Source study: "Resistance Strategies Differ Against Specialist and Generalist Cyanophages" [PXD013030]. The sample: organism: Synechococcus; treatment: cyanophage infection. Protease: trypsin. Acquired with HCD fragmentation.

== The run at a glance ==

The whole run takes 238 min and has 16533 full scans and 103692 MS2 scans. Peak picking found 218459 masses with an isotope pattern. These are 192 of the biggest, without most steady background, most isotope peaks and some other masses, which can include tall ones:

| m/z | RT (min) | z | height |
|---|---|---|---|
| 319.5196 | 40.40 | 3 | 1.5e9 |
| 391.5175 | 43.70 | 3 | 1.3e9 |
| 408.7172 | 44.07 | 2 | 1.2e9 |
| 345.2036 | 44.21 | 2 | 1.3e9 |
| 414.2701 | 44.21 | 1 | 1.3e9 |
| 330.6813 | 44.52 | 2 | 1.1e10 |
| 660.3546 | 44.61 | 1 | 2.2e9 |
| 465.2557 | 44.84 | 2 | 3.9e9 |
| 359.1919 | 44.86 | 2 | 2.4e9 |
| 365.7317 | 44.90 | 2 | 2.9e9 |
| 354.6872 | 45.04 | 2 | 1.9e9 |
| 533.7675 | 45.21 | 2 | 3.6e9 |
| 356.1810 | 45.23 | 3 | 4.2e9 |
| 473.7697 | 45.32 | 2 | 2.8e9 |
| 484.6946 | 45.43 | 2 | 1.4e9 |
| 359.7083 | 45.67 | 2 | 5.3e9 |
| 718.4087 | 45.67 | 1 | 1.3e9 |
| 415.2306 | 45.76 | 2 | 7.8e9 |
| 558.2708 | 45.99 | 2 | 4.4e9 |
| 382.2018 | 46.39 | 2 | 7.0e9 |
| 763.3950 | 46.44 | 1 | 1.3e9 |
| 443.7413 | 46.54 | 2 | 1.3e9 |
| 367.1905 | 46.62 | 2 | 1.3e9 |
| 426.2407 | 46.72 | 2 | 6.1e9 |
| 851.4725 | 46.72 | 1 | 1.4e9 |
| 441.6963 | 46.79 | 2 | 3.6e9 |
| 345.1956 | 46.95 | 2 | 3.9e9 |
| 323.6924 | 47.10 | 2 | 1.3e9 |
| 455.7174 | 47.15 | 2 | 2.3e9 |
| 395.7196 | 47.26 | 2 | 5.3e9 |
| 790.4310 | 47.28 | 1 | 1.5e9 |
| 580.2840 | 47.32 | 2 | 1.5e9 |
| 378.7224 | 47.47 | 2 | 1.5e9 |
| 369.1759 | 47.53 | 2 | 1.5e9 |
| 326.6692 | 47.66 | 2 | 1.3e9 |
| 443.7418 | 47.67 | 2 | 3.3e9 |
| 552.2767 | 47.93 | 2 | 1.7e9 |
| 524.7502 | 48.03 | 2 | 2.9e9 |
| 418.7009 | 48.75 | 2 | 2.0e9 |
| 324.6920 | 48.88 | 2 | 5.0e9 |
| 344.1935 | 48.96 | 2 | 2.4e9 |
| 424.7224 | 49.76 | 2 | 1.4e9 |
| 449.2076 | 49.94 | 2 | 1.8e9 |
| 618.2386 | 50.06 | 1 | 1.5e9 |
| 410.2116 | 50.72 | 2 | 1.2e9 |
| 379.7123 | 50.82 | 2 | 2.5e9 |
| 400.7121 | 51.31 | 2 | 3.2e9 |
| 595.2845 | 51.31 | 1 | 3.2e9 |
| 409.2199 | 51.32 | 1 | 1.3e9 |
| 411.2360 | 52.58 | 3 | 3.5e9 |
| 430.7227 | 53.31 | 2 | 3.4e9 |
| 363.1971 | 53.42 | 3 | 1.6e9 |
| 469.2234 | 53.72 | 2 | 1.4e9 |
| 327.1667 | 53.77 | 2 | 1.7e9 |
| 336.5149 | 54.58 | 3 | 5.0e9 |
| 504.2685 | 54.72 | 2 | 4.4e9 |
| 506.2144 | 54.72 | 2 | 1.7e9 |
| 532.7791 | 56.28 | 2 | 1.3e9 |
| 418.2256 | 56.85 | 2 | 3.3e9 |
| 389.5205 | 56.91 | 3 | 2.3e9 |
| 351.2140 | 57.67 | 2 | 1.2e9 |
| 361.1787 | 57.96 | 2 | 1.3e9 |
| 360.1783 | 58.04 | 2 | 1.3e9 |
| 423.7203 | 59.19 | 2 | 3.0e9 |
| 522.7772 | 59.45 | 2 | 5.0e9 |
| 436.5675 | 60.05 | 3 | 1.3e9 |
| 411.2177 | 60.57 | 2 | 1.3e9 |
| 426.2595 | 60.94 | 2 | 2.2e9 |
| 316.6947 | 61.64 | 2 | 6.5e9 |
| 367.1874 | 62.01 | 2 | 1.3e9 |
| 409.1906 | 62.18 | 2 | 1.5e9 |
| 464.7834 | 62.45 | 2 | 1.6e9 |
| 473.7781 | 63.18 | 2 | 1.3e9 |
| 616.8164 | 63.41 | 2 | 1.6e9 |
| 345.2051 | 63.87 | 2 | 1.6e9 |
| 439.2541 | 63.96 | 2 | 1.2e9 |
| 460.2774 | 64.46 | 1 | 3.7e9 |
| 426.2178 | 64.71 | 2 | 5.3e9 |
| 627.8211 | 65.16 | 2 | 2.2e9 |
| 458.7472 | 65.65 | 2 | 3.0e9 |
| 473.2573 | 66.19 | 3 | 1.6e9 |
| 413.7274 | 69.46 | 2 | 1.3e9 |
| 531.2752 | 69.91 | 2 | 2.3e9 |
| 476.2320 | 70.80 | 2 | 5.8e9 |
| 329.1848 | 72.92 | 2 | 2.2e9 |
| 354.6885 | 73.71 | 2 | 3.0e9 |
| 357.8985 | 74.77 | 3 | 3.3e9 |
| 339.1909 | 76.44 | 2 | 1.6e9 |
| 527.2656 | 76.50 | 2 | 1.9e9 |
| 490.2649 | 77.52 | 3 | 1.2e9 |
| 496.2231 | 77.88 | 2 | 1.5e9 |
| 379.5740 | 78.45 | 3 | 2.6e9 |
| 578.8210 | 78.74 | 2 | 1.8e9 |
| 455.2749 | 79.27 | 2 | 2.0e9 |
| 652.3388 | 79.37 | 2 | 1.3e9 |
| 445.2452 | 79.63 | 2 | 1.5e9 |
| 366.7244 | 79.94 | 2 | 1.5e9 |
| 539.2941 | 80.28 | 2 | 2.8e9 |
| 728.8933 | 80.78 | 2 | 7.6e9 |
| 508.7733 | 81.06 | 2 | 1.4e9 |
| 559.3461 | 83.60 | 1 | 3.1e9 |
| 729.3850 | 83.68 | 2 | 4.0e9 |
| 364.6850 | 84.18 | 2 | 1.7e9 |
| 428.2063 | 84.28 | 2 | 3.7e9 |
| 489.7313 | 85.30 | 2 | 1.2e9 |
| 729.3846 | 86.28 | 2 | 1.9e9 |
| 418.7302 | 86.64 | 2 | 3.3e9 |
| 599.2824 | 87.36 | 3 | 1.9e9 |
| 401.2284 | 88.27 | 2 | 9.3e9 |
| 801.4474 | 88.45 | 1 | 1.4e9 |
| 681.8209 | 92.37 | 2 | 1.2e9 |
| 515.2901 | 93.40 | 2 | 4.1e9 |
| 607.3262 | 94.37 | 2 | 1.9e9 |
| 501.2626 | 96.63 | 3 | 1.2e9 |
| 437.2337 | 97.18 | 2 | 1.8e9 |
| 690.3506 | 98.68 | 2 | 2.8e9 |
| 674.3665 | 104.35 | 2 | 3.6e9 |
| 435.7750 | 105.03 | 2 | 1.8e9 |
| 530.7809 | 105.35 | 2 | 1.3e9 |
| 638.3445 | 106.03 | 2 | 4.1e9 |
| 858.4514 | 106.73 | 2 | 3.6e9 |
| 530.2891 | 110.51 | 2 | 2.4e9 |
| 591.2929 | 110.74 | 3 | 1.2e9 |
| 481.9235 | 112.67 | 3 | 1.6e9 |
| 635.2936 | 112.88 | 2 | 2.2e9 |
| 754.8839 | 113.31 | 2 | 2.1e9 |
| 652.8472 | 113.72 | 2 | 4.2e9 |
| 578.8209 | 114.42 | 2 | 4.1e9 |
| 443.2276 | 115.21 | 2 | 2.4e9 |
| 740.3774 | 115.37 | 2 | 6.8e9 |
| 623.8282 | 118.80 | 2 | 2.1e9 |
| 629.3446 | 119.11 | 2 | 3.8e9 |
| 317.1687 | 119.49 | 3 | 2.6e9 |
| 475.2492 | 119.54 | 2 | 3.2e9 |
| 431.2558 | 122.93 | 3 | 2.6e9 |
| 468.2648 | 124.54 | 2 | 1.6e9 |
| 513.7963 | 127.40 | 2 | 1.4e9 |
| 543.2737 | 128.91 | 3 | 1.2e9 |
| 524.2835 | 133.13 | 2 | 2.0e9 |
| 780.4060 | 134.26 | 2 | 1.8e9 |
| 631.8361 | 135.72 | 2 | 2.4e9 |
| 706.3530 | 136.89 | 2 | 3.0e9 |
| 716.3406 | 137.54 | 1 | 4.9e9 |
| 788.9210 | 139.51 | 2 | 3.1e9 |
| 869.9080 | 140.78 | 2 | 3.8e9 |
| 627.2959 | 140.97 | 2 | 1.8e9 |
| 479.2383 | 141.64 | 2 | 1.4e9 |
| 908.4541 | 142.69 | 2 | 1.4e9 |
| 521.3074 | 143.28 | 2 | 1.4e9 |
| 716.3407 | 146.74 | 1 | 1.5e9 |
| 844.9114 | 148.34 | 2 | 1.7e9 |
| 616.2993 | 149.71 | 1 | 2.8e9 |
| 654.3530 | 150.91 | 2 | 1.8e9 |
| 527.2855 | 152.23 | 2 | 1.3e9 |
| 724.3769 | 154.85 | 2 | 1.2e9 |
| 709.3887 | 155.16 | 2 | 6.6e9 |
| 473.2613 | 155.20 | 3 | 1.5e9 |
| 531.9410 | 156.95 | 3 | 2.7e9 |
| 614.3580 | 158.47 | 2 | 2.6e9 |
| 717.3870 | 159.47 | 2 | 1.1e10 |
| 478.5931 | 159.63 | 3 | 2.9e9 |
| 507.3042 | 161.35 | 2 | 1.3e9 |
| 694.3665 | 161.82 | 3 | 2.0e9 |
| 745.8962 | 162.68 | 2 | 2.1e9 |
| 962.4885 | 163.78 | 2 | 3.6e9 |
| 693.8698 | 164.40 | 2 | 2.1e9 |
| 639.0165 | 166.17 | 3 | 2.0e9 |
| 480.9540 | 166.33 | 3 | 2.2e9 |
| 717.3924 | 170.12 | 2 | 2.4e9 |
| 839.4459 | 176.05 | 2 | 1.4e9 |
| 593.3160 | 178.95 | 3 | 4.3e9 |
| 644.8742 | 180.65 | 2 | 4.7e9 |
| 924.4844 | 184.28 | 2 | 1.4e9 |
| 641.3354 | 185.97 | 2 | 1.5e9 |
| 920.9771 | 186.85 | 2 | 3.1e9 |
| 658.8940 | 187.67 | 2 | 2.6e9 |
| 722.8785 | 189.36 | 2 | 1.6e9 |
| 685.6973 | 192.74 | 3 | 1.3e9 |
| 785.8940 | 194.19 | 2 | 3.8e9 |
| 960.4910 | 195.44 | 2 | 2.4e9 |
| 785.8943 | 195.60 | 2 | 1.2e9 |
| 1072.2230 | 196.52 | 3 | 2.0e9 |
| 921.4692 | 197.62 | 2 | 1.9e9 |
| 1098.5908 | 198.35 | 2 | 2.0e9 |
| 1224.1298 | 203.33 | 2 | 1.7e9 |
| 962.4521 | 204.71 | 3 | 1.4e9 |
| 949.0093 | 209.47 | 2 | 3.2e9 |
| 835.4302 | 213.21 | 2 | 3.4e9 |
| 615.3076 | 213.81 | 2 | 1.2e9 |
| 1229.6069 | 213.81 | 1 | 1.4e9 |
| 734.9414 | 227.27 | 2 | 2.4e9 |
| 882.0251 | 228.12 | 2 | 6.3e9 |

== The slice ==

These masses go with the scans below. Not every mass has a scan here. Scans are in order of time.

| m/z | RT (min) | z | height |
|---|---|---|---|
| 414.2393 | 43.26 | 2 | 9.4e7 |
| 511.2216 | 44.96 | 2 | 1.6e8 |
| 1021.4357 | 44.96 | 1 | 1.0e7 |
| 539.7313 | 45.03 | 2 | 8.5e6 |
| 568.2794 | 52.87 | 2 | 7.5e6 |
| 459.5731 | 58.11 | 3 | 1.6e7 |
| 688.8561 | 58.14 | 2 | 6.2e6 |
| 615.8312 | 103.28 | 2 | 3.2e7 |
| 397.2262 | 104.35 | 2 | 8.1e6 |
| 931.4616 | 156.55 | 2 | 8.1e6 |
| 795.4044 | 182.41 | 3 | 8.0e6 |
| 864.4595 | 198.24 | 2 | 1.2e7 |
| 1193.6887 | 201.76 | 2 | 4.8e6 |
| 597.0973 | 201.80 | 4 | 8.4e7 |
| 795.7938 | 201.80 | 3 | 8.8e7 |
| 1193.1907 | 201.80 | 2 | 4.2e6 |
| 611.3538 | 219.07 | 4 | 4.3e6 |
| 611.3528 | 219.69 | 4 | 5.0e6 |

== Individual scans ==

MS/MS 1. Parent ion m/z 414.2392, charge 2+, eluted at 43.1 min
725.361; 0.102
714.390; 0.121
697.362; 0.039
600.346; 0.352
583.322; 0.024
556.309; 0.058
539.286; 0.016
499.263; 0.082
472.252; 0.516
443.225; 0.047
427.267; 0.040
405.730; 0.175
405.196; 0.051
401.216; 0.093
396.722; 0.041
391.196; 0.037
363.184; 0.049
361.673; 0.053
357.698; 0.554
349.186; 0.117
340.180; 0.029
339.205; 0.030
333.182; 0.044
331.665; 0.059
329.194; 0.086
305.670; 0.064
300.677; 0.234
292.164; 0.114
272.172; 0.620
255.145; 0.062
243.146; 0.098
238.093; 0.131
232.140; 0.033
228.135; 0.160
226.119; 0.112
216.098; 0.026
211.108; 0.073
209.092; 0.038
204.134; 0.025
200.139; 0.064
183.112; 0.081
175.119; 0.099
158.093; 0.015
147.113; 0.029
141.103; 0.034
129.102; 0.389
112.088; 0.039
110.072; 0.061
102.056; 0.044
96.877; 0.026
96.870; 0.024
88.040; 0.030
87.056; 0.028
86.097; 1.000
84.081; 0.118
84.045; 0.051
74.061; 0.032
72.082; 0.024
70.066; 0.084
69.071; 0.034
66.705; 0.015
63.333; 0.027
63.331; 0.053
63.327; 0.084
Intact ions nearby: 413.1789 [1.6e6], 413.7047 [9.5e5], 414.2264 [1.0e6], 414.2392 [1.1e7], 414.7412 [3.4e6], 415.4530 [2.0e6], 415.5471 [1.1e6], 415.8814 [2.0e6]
Peptide candidates:
* INKAEPR | near certain
Peak labels: 175.119 y1 | 272.172 y2 | 401.216 y3 | 472.252 y4 | 600.346 y5 | 300.677 y5^2 | 714.390 y6 | 357.698 y6^2 | 228.135 b2 | 427.267 b4 | 556.309 b5 | 158.093 y1-NH3 | 255.145 y2-NH3 | 583.322 y5-NH3 | 292.164 y5-NH3^2 | 697.362 y6-NH3 | 349.186 y6-NH3^2 | 211.108 b2-NH3 | 339.205 b3-NH3 | 539.286 b5-NH3 | 200.139 a2 | 405.730 precursor-NH3^2 | 243.146 internal NK | 443.225 internal NKAE | 70.066 P immonium | 84.045 E-H2O immonium | 84.081 K-NH3 immonium | 86.097 L/I immonium | 87.056 N immonium | 102.056 E immonium | 112.088 R-NH3 immonium

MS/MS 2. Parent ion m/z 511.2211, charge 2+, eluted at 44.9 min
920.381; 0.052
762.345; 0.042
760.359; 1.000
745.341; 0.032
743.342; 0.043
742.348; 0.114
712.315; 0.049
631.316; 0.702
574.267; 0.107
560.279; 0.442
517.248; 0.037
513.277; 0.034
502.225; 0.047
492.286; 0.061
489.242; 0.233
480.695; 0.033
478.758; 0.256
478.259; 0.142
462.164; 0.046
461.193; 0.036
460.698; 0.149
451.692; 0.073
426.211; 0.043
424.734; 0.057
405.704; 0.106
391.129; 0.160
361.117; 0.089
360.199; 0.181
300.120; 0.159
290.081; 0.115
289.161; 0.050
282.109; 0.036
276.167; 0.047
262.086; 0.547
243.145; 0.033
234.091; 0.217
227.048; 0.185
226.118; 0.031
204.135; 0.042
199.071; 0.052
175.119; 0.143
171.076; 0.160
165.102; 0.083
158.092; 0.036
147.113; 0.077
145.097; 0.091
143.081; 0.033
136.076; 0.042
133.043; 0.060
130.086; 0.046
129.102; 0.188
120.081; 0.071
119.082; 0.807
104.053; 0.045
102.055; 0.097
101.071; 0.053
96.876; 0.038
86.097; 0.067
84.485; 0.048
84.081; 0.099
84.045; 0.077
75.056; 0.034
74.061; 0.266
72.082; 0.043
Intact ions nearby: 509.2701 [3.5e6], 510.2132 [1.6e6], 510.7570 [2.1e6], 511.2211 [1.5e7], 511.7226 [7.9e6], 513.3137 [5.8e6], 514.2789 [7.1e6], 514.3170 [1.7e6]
Peptide candidates:
* TC(+57.02)EAAEANR | near certain
Peak labels: 175.119 y1 | 289.161 y2 | 360.199 y3 | 489.242 y4 | 560.279 y5 | 631.316 y6 | 760.359 y7 | 920.381 y8 | 460.698 y8^2 | 262.086 b2 | 391.129 b3 | 462.164 b4 | 158.092 y1-NH3 | 742.348 y7-H2O | 451.692 y8-H2O^2 | 74.061 a1 | 234.091 a2 | 143.081 internal AA | 290.081 internal C(+57.02)E | 361.117 internal C(+57.02)EA | 84.045 E-H2O immonium | 102.055 E immonium | 133.043 C(cam) immonium

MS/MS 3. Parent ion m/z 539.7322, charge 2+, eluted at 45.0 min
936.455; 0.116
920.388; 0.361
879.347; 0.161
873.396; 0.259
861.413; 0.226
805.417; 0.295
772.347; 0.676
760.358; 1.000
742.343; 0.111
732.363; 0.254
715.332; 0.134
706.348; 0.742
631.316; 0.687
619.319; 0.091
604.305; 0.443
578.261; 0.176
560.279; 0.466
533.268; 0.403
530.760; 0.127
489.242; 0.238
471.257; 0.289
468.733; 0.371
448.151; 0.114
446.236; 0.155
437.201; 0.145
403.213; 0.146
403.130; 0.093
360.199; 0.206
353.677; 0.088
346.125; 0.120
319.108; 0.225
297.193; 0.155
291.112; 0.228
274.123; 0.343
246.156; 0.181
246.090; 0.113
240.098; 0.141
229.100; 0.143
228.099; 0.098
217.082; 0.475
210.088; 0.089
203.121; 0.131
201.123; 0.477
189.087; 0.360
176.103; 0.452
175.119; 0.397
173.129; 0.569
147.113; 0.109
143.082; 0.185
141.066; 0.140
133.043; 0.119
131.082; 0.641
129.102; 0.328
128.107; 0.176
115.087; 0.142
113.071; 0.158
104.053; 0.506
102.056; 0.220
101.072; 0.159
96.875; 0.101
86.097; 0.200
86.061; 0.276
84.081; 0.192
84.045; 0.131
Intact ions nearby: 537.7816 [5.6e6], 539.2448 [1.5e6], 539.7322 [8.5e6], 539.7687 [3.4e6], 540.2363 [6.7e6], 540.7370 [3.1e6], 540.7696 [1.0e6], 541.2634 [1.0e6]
Relative to scan 2, the neutral mass is about 57.02 Da heavier. Shared peaks include scan 2's y1, y3, y4, y5, y6, y7 and y8. Moved by the same mass: that scan's b2 to 319.108, b3 to 448.151.
Peptide candidates:
* (+57.02)-TC(+57.02)EAAEANR | likely
Peak labels: 175.119 y1 | 360.199 y3 | 489.242 y4 | 560.279 y5 | 631.316 y6 | 760.358 y7 | 920.388 y8 | 319.108 b2 | 448.151 b3 | 742.343 y7-H2O | 131.082 a1 | 291.112 a2 | 84.045 E-H2O immonium | 102.056 E immonium | 133.043 C(cam) immonium

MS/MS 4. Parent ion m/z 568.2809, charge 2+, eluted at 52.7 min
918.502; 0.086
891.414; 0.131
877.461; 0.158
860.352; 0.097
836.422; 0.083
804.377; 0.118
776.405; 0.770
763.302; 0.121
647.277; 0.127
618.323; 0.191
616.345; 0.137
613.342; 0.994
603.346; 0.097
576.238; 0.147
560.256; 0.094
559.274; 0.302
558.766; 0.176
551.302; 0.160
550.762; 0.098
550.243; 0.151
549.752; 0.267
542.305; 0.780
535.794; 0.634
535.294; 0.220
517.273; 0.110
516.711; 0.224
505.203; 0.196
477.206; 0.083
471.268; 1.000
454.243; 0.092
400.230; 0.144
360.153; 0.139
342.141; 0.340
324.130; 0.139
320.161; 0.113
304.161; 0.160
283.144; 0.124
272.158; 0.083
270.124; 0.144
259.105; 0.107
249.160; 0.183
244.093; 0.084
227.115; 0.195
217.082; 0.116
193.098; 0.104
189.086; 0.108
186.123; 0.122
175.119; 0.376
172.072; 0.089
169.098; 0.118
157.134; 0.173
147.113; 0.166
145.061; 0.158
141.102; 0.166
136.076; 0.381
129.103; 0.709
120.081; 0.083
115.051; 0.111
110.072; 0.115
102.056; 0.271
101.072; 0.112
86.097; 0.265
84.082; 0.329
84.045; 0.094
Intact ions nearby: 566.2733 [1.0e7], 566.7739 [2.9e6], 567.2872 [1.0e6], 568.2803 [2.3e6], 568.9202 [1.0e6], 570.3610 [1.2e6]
Peptide candidates:
* SGGGTYAAPAQR | near certain
Peak labels: 175.119 y1 | 471.268 y4 | 542.305 y5 | 613.342 y6 | 776.405 y7 | 877.461 y8 | 145.061 b2 | 259.105 b4 | 360.153 b5 | 454.243 y4-NH3 | 342.141 b5-H2O | 505.203 b6-H2O | 576.238 b7-H2O | 647.277 b8-H2O | 559.274 precursor-H2O^2 | 115.051 internal GG | 141.102 internal AP-CO | 169.098 internal AP | 172.072 internal GGG | 84.045 Q-NH3 immonium | 101.072 Q immonium | 136.076 Y immonium

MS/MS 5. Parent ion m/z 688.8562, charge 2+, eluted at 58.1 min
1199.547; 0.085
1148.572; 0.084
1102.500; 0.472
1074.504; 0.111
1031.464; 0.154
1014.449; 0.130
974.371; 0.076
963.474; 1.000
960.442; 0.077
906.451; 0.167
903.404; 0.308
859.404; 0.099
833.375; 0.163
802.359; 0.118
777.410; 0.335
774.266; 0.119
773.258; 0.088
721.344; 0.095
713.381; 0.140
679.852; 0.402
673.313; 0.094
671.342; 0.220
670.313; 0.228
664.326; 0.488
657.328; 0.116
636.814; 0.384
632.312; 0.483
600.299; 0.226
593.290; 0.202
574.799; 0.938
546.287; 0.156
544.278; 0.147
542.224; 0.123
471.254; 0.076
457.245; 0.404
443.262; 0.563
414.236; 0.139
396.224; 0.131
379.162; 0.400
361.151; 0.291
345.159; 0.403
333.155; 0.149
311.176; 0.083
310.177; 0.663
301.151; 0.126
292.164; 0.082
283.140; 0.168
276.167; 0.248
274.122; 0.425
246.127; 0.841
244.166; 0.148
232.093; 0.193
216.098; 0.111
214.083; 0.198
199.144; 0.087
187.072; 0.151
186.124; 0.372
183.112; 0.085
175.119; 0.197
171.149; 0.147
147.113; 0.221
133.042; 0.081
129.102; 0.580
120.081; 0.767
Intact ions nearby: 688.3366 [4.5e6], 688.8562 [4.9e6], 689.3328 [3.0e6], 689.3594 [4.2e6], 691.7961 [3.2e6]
Peptide candidates:
* IDGKGEIATSETR | near certain
Peak labels: 175.119 y1 | 276.167 y2 | 593.290 y5 | 664.326 y6 | 777.410 y7 | 906.451 y8 | 963.474 y9 | 546.287 y10^2 | 574.799 y11^2 | 632.312 y12^2 | 414.236 b4 | 471.254 b5 | 600.299 b6 | 713.381 b7 | 396.224 b4-H2O | 443.262 a5 | 679.852 precursor-H2O^2 | 301.151 internal DGK

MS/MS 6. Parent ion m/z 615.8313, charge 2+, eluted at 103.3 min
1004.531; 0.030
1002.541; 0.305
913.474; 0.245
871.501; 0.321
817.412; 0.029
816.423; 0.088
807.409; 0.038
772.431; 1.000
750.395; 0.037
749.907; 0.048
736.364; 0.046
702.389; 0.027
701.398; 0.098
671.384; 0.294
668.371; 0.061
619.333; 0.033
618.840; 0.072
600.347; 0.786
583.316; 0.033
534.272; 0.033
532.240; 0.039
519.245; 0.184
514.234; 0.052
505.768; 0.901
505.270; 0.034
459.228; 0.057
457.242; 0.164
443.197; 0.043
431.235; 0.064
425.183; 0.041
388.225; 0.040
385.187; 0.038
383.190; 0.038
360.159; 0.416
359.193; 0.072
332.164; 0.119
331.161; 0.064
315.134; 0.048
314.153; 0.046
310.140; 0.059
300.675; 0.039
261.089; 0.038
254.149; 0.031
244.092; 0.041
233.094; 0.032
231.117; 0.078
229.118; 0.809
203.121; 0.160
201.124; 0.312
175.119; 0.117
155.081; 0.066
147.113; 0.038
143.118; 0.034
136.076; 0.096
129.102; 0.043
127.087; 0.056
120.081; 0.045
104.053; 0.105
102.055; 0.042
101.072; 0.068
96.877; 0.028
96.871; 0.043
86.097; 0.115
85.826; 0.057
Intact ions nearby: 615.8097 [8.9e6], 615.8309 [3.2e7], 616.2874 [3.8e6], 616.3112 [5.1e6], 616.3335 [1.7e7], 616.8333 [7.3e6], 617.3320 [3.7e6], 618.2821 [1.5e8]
Peptide candidates:
* VEMVTAPAASVR | near certain
Peak labels: 175.119 y1 | 600.347 y6 | 300.675 y6^2 | 671.384 y7 | 772.431 y8 | 871.501 y9 | 1002.541 y10 | 229.118 b2 | 360.159 b3 | 459.228 b4 | 583.316 y6-NH3 | 201.124 a2 | 332.164 a3 | 431.235 a4 | 203.121 internal MV-CO | 231.117 internal MV | 233.094 internal EM-CO | 261.089 internal EM | 102.055 E immonium | 104.053 M immonium

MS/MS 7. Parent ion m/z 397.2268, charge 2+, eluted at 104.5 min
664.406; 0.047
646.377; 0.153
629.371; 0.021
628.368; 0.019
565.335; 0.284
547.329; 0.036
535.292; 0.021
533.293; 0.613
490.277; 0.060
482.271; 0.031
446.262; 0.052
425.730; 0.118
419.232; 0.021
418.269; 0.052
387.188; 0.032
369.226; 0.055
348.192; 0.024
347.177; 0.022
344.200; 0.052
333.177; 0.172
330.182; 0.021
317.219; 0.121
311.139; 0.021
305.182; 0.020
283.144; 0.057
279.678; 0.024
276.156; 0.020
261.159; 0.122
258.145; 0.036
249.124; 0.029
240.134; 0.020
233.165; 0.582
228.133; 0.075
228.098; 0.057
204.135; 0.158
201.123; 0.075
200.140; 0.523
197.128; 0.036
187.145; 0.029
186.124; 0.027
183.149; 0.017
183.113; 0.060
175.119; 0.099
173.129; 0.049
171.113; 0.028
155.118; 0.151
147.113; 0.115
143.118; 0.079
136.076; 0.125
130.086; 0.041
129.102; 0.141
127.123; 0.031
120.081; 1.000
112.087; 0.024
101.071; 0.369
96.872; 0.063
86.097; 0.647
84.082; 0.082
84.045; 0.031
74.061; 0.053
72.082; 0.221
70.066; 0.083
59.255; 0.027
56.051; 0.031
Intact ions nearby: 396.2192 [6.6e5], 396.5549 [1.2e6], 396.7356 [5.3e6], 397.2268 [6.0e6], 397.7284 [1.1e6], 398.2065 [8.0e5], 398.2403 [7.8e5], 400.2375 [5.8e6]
Peptide candidates:
* FLSIGEK | near certain
Peak labels: 147.113 y1 | 276.156 y2 | 333.177 y3 | 446.262 y4 | 533.293 y5 | 646.377 y6 | 261.159 b2 | 348.192 b3 | 129.102 y1-H2O | 130.086 y1-NH3 | 258.145 y2-H2O | 628.368 y6-H2O | 330.182 b3-H2O | 233.165 a2 | 143.118 internal IG-CO | 171.113 internal IG | 173.129 internal LS-CO | 183.113 internal LS-H2O | 201.123 internal LS | 387.188 internal SIGE | 84.045 E-H2O immonium | 84.082 K-NH3 immonium | 86.097 L/I immonium | 120.081 F immonium

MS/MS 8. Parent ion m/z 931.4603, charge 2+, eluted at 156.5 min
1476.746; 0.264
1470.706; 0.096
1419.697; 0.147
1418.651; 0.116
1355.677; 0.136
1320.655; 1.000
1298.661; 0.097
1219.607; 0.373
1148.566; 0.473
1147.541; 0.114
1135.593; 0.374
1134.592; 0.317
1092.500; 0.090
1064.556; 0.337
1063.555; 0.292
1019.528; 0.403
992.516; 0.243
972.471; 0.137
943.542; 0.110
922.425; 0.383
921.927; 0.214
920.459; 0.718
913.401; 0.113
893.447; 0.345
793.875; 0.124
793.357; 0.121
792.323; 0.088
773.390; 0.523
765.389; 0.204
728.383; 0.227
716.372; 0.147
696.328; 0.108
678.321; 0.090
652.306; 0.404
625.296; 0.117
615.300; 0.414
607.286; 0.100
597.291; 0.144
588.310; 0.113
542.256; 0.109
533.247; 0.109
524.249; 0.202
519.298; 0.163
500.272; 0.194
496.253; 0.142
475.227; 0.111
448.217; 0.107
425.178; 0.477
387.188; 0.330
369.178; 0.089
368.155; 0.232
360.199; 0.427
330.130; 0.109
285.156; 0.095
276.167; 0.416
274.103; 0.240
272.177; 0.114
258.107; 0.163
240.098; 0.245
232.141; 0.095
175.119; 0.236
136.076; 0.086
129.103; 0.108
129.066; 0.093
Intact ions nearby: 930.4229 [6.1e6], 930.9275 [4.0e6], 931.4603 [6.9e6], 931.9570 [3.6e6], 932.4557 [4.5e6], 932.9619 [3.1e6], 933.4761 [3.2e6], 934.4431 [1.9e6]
Peptide candidates:
* EQQGVTAEVFGGALDGQR | near certain
Peak labels: 175.119 y1 | 360.199 y3 | 475.227 y4 | 588.310 y5 | 716.372 y7 | 773.390 y8 | 920.459 y9 | 1019.528 y10 | 1148.566 y11 | 1219.607 y12 | 1320.655 y13 | 1476.746 y15 | 258.107 b2 | 542.256 b5 | 240.098 b2-H2O | 368.155 b3-H2O | 425.178 b4-H2O | 524.249 b5-H2O | 625.296 b6-H2O | 696.328 b7-H2O | 129.066 internal GA | 285.156 internal QGV

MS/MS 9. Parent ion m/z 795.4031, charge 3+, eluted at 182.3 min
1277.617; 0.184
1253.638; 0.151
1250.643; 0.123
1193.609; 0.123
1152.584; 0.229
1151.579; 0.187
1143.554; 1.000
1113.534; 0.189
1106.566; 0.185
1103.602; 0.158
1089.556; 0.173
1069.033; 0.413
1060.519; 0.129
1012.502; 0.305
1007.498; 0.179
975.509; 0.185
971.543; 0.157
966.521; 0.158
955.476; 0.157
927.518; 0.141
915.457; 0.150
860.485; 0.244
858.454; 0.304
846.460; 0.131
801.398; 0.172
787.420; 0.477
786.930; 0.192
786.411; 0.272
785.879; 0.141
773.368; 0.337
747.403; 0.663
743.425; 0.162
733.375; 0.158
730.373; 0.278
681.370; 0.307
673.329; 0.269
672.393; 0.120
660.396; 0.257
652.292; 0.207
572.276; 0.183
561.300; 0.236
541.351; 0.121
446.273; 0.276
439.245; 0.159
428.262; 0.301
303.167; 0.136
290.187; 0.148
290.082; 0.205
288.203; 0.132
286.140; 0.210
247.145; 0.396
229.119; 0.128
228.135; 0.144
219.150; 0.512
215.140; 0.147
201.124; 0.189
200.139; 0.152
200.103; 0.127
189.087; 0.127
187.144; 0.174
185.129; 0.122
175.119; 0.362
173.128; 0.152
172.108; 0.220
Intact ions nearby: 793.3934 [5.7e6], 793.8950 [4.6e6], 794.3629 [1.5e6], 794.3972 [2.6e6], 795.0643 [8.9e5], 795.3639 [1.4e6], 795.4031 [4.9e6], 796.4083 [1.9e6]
Peptide candidates:
* VFLN(+0.98)GRDGFVSTNDLSVDGLTR with an M+1 precursor | very likely
Peak labels: 175.119 y1 | 446.273 y4 | 561.300 y5 | 747.403 y7 | 860.485 y8 | 975.509 y9 | 1089.556 y10 | 1069.033 y20^2 | 247.145 b2 | 1007.498 b9 | 1106.566 b10 | 1193.609 b11 | 428.262 y4-H2O | 730.373 y7-NH3 | 1060.519 y20-NH3^2 | 219.150 a2 | 286.140 internal LN(+0.98)G

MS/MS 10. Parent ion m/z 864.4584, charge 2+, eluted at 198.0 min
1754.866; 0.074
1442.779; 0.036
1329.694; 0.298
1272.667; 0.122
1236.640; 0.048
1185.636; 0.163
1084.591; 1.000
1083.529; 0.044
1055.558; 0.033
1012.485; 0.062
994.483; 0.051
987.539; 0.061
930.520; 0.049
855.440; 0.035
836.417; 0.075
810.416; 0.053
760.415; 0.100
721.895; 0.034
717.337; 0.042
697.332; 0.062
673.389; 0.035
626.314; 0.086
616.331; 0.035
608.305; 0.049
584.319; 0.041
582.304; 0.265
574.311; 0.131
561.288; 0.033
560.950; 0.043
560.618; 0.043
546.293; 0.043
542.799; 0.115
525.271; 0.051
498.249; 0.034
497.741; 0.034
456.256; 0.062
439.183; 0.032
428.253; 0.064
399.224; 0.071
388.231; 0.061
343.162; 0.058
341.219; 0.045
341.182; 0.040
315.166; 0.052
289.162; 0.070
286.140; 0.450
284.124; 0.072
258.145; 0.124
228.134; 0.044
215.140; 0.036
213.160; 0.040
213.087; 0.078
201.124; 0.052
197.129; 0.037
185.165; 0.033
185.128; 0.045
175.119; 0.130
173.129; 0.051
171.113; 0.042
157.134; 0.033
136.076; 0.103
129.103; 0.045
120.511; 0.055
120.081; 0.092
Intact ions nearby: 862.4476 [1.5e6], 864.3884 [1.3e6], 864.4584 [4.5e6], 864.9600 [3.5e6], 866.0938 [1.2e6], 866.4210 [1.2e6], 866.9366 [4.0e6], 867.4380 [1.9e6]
Peptide candidates:
* DGLLGSTPGGLSVWVNR | near certain
Peak labels: 175.119 y1 | 289.162 y2 | 388.231 y3 | 574.311 y4 | 760.415 y6 | 930.520 y8 | 987.539 y9 | 1084.591 y10 | 542.799 y10^2 | 1185.636 y11 | 1272.667 y12 | 1329.694 y13 | 1442.779 y14 | 721.895 y14^2 | 286.140 b3 | 399.224 b4 | 584.319 y11-H2O^2 | 525.271 b6-H2O | 626.314 b7-H2O | 258.145 a3 | 171.113 internal GL | 173.129 internal LS-CO | 201.124 internal LS | 228.134 internal GGL | 315.166 internal GGLS | 341.219 internal GLLG | 343.162 internal GSTP

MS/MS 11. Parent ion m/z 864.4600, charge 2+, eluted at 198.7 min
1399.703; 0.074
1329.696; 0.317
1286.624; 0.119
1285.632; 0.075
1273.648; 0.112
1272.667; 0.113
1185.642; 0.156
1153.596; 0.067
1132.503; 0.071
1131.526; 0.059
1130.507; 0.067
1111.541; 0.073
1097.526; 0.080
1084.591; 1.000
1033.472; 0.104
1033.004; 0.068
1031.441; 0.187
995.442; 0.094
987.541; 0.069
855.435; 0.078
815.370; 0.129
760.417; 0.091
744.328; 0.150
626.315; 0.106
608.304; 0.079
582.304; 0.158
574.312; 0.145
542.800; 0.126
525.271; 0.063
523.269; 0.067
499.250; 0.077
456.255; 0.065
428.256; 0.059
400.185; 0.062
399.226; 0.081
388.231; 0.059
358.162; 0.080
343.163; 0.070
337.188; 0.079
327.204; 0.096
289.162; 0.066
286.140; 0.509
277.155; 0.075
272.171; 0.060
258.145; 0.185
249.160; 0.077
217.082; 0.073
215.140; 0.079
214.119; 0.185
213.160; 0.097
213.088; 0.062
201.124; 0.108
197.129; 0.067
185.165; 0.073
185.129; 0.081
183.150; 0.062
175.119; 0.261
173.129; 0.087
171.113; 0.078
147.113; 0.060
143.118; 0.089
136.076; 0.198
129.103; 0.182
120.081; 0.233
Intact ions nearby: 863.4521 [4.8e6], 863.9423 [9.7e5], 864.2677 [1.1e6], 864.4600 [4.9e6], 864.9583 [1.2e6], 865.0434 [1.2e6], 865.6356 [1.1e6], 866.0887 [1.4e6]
Same precursor as scan 10. Recurring here: scan 10's y4, y6, y9, y10, y10^2, y11, y12 and y13.
Peptide candidates:
* DGLLGSTPGGLSVWVNR | near certain
Peak labels: 175.119 y1 | 289.162 y2 | 388.231 y3 | 574.312 y4 | 760.417 y6 | 987.541 y9 | 1084.591 y10 | 542.800 y10^2 | 1185.642 y11 | 1272.667 y12 | 1329.696 y13 | 286.140 b3 | 399.226 b4 | 525.271 b6-H2O | 626.315 b7-H2O | 258.145 a3 | 143.118 internal GL-CO | 171.113 internal GL | 173.129 internal LS-CO | 201.124 internal LS | 214.119 internal VN | 343.163 internal GSTP

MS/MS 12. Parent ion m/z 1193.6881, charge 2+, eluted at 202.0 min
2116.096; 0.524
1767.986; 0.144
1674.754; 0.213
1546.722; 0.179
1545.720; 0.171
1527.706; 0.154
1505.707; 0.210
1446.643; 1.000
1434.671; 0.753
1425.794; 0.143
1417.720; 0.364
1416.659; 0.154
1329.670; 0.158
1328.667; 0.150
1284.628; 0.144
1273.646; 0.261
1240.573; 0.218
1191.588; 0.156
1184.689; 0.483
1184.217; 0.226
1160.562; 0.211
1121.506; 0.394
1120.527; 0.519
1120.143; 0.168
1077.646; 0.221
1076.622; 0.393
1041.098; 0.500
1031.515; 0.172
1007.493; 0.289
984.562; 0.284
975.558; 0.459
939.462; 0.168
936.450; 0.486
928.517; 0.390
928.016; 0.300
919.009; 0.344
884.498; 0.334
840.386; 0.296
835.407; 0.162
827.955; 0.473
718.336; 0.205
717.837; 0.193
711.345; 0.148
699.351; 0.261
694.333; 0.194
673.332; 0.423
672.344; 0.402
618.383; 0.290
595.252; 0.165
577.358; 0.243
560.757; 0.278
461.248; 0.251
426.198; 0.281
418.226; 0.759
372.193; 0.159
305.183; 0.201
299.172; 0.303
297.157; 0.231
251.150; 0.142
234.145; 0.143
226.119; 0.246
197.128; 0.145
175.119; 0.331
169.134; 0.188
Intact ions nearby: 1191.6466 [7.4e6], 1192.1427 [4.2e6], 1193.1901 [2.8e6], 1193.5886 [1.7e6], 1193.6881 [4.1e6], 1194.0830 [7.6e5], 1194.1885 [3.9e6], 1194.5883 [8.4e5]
Peptide candidates:
* HLLGRPPINQAEVSAAISLIASK with an M+1 precursor | very likely
Peak labels: 234.145 y2 | 305.183 y3 | 618.383 y6 | 251.150 b2 | 577.358 b5 | 1425.794 b13 | 827.955 b16^2 | 1767.986 b17 | 884.498 b17^2 | 928.016 b18^2 | 984.562 b19^2 | 1041.098 b20^2 | 1076.622 b21^2 | 919.009 b18-H2O^2 | 975.558 b19-H2O^2 | 928.517 b18^2 13C

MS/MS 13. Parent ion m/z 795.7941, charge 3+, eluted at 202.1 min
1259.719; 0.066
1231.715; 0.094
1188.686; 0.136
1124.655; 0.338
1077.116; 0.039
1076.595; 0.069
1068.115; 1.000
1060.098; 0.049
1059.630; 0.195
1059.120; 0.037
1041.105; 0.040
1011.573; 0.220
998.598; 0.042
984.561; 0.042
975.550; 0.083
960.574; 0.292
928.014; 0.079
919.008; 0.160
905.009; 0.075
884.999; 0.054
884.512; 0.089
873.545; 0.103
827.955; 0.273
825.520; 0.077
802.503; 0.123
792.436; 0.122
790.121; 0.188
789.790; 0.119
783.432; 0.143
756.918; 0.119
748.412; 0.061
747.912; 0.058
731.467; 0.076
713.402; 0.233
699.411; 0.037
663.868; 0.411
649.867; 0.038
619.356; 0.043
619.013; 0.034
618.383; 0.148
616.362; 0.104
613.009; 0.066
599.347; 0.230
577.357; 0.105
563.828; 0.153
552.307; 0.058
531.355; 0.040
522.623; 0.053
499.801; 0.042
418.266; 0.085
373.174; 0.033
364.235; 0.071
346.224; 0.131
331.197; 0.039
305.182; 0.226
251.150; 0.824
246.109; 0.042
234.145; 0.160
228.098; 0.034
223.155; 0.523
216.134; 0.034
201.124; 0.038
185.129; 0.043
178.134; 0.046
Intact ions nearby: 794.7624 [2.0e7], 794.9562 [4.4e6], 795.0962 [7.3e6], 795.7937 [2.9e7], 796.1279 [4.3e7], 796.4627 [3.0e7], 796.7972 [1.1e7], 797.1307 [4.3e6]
Peptide candidates:
* HLLGRPPINQAEVSAAISLIASK | near certain
Peak labels: 234.145 y2 | 305.182 y3 | 418.266 y4 | 531.355 y5 | 618.383 y6 | 731.467 y7 | 802.503 y8 | 873.545 y9 | 960.574 y10 | 1188.686 y12 | 1259.719 y13 | 905.009 y18^2 | 1011.573 y20^2 | 1068.115 y21^2 | 1124.655 y22^2 | 251.150 b2 | 364.235 b3 | 577.357 b5 | 998.598 b9 | 499.801 b9^2 | 563.828 b10^2 | 599.347 b11^2 | 663.868 b12^2 | 713.402 b13^2 | 756.918 b14^2 | 792.436 b15^2 | 827.955 b16^2 | 928.014 b18^2 | 984.561 b19^2 | 1041.105 b20^2 | 216.134 y2-H2O | 201.124 y4-NH3^2 | 346.224 b3-H2O | 747.912 b14-H2O^2 | 748.412 b14-NH3^2 | 783.432 b15-H2O^2 | 919.008 b18-H2O^2 | 975.550 b19-H2O^2 | 223.155 a2 | 789.790 precursor-H2O^3 | 790.121 precursor-NH3^3 | 185.129 internal AI

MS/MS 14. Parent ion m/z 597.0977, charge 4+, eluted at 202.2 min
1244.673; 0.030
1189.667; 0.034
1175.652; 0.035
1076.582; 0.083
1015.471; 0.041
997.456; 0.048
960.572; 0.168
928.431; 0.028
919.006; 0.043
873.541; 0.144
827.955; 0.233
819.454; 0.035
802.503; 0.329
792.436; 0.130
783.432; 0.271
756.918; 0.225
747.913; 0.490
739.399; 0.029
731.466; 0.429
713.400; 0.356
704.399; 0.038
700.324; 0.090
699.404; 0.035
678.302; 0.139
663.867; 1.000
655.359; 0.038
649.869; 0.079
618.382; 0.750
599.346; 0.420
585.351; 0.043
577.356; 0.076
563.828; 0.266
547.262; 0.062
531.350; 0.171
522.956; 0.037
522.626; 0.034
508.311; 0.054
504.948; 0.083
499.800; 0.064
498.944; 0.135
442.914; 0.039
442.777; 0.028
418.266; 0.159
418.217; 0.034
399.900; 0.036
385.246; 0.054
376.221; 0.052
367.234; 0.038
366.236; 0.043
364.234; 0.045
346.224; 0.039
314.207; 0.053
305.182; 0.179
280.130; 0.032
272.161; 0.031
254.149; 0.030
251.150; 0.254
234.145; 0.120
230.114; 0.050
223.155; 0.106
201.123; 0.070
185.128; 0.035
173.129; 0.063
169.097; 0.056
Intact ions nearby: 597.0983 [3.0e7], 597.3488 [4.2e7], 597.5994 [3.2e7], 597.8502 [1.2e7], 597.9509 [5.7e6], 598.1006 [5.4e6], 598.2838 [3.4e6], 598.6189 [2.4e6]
Same neutral mass as scan 13, in a different charge state and at about the same time. The peaks in common include that scan's y3, y4, y5, y6, y7, y8, y9 and y10.
Peptide candidates:
* HLLGRPPINQAEVSAAISLIASK | near certain
Peak labels: 234.145 y2 | 305.182 y3 | 418.266 y4 | 531.350 y5 | 618.382 y6 | 731.466 y7 | 366.236 y7^2 | 802.503 y8 | 873.541 y9 | 960.572 y10 | 251.150 b2 | 364.234 b3 | 577.356 b5 | 442.777 b8^2 | 499.800 b9^2 | 563.828 b10^2 | 376.221 b10^3 | 599.346 b11^2 | 399.900 b11^3 | 663.867 b12^2 | 442.914 b12^3 | 713.400 b13^2 | 756.918 b14^2 | 504.948 b14^3 | 792.436 b15^2 | 827.955 b16^2 | 201.123 y4-NH3^2 | 346.224 b3-H2O | 655.359 b12-NH3^2 | 704.399 b13-H2O^2 | 747.913 b14-H2O^2 | 783.432 b15-H2O^2 | 919.006 b18-H2O^2 | 223.155 a2 | 185.128 internal AI | 230.114 internal SAA | 254.149 internal AIS-H2O | 272.161 internal AIS | 314.207 internal ISL | 385.246 internal AISL

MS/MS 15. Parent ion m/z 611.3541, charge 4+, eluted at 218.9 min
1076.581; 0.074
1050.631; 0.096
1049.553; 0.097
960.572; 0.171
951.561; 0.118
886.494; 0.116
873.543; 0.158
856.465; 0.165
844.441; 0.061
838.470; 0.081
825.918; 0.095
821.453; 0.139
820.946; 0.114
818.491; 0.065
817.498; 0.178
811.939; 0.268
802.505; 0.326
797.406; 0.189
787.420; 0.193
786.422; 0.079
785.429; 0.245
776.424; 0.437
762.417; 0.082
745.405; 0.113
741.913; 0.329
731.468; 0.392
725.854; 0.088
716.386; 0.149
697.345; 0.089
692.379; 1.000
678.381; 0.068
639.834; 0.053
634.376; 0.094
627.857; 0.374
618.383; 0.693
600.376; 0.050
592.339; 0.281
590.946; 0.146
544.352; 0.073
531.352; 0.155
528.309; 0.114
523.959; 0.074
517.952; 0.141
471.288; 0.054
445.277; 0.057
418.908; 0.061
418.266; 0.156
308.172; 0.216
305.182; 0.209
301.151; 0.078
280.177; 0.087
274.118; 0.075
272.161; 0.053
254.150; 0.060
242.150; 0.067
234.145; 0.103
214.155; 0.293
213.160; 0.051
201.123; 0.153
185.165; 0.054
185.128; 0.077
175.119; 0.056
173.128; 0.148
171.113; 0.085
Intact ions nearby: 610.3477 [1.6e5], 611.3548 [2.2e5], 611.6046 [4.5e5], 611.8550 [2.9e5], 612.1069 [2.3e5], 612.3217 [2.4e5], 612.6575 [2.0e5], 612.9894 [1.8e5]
Peptide candidates:
* H(+57.02)LLGRPPINQAEVSAAISLIASK | toss-up
* (+57.02)-HLLGRPPINQAEVSAAISLIASK | long shot
Peak labels, taking the likeliest candidate: 234.145 y2 | 305.182 y3 | 418.266 y4 | 531.352 y5 | 618.383 y6 | 731.468 y7 | 802.505 y8 | 873.543 y9 | 960.572 y10 | 308.172 b2 | 634.376 b5 | 471.288 b8^2 | 528.309 b9^2 | 592.339 b10^2 | 627.857 b11^2 | 418.908 b11^3 | 692.379 b12^2 | 741.913 b13^2 | 785.429 b14^2 | 523.959 b14^3 | 820.946 b15^2 | 856.465 b16^2 | 201.123 y4-NH3^2 | 600.376 y6-H2O | 776.424 b14-H2O^2 | 811.939 b15-H2O^2 | 280.177 a2 | 171.113 internal LG | 185.128 internal AI | 254.150 internal AIS-H2O | 272.161 internal AIS | 821.453 b15^2 13C

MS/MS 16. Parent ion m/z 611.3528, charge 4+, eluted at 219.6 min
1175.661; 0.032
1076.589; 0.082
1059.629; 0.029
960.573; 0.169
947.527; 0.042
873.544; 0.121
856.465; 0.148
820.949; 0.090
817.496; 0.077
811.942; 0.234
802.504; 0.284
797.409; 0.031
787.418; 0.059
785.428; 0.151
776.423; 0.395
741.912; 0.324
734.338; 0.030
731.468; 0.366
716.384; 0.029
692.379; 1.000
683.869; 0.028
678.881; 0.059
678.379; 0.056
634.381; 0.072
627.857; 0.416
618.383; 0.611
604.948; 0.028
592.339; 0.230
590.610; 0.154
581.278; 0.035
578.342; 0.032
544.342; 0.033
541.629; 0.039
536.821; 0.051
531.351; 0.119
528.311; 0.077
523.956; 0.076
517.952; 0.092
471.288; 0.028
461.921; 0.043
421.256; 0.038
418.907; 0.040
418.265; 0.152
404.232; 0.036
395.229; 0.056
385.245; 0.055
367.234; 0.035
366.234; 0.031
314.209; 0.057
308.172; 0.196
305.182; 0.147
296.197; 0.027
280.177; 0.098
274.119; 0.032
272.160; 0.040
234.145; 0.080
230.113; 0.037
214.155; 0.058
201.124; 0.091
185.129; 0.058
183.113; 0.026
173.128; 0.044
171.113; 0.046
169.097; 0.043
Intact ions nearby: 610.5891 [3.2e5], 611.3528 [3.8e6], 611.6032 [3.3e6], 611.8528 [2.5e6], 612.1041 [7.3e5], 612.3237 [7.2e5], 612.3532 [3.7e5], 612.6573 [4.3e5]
Peptide candidates:
* H(+57.02)LLGRPPINQAEVSAAISLIASK | toss-up
* (+57.02)-HLLGRPPINQAEVSAAISLIASK | long shot
Peak labels, taking the likeliest candidate: 234.145 y2 | 305.182 y3 | 418.265 y4 | 531.351 y5 | 618.383 y6 | 731.468 y7 | 366.234 y7^2 | 802.504 y8 | 873.544 y9 | 960.573 y10 | 308.172 b2 | 421.256 b3 | 634.381 b5 | 471.288 b8^2 | 528.311 b9^2 | 592.339 b10^2 | 395.229 b10^3 | 627.857 b11^2 | 418.907 b11^3 | 692.379 b12^2 | 461.921 b12^3 | 741.912 b13^2 | 785.428 b14^2 | 523.956 b14^3 | 820.949 b15^2 | 856.465 b16^2 | 201.124 y4-NH3^2 | 683.869 b12-NH3^2 | 776.423 b14-H2O^2 | 811.942 b15-H2O^2 | 947.527 b18-H2O^2 | 280.177 a2 | 171.113 internal LG | 185.129 internal AI | 230.113 internal SAA | 272.160 internal AIS | 296.197 internal ISL-H2O | 314.209 internal ISL | 385.245 internal AISL

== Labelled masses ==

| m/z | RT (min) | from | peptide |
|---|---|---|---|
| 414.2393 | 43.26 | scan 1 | INKAEPR |
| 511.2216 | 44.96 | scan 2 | TC(+57.02)EAAEANR |
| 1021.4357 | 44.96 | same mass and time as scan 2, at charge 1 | TC(+57.02)EAAEANR |
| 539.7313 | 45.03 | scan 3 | (+57.02)-TC(+57.02)EAAEANR (uncertain) |
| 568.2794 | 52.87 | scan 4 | SGGGTYAAPAQR |
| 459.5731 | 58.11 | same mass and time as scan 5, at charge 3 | IDGKGEIATSETR |
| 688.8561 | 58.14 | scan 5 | IDGKGEIATSETR |
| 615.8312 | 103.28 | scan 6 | VEMVTAPAASVR |
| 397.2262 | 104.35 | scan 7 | FLSIGEK |
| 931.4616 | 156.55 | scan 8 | EQQGVTAEVFGGALDGQR |
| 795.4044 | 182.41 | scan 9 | VFLN(+0.98)GRDGFVSTNDLSVDGLTR with an M+1 precursor |
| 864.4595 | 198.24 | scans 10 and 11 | DGLLGSTPGGLSVWVNR |
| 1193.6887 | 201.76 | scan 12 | HLLGRPPINQAEVSAAISLIASK with an M+1 precursor |
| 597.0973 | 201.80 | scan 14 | HLLGRPPINQAEVSAAISLIASK |
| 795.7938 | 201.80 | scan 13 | HLLGRPPINQAEVSAAISLIASK |
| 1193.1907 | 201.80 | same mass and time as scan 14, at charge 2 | HLLGRPPINQAEVSAAISLIASK |
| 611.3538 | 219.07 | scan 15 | H(+57.02)LLGRPPINQAEVSAAISLIASK (only a guess) |
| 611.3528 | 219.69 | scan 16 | H(+57.02)LLGRPPINQAEVSAAISLIASK (only a guess) |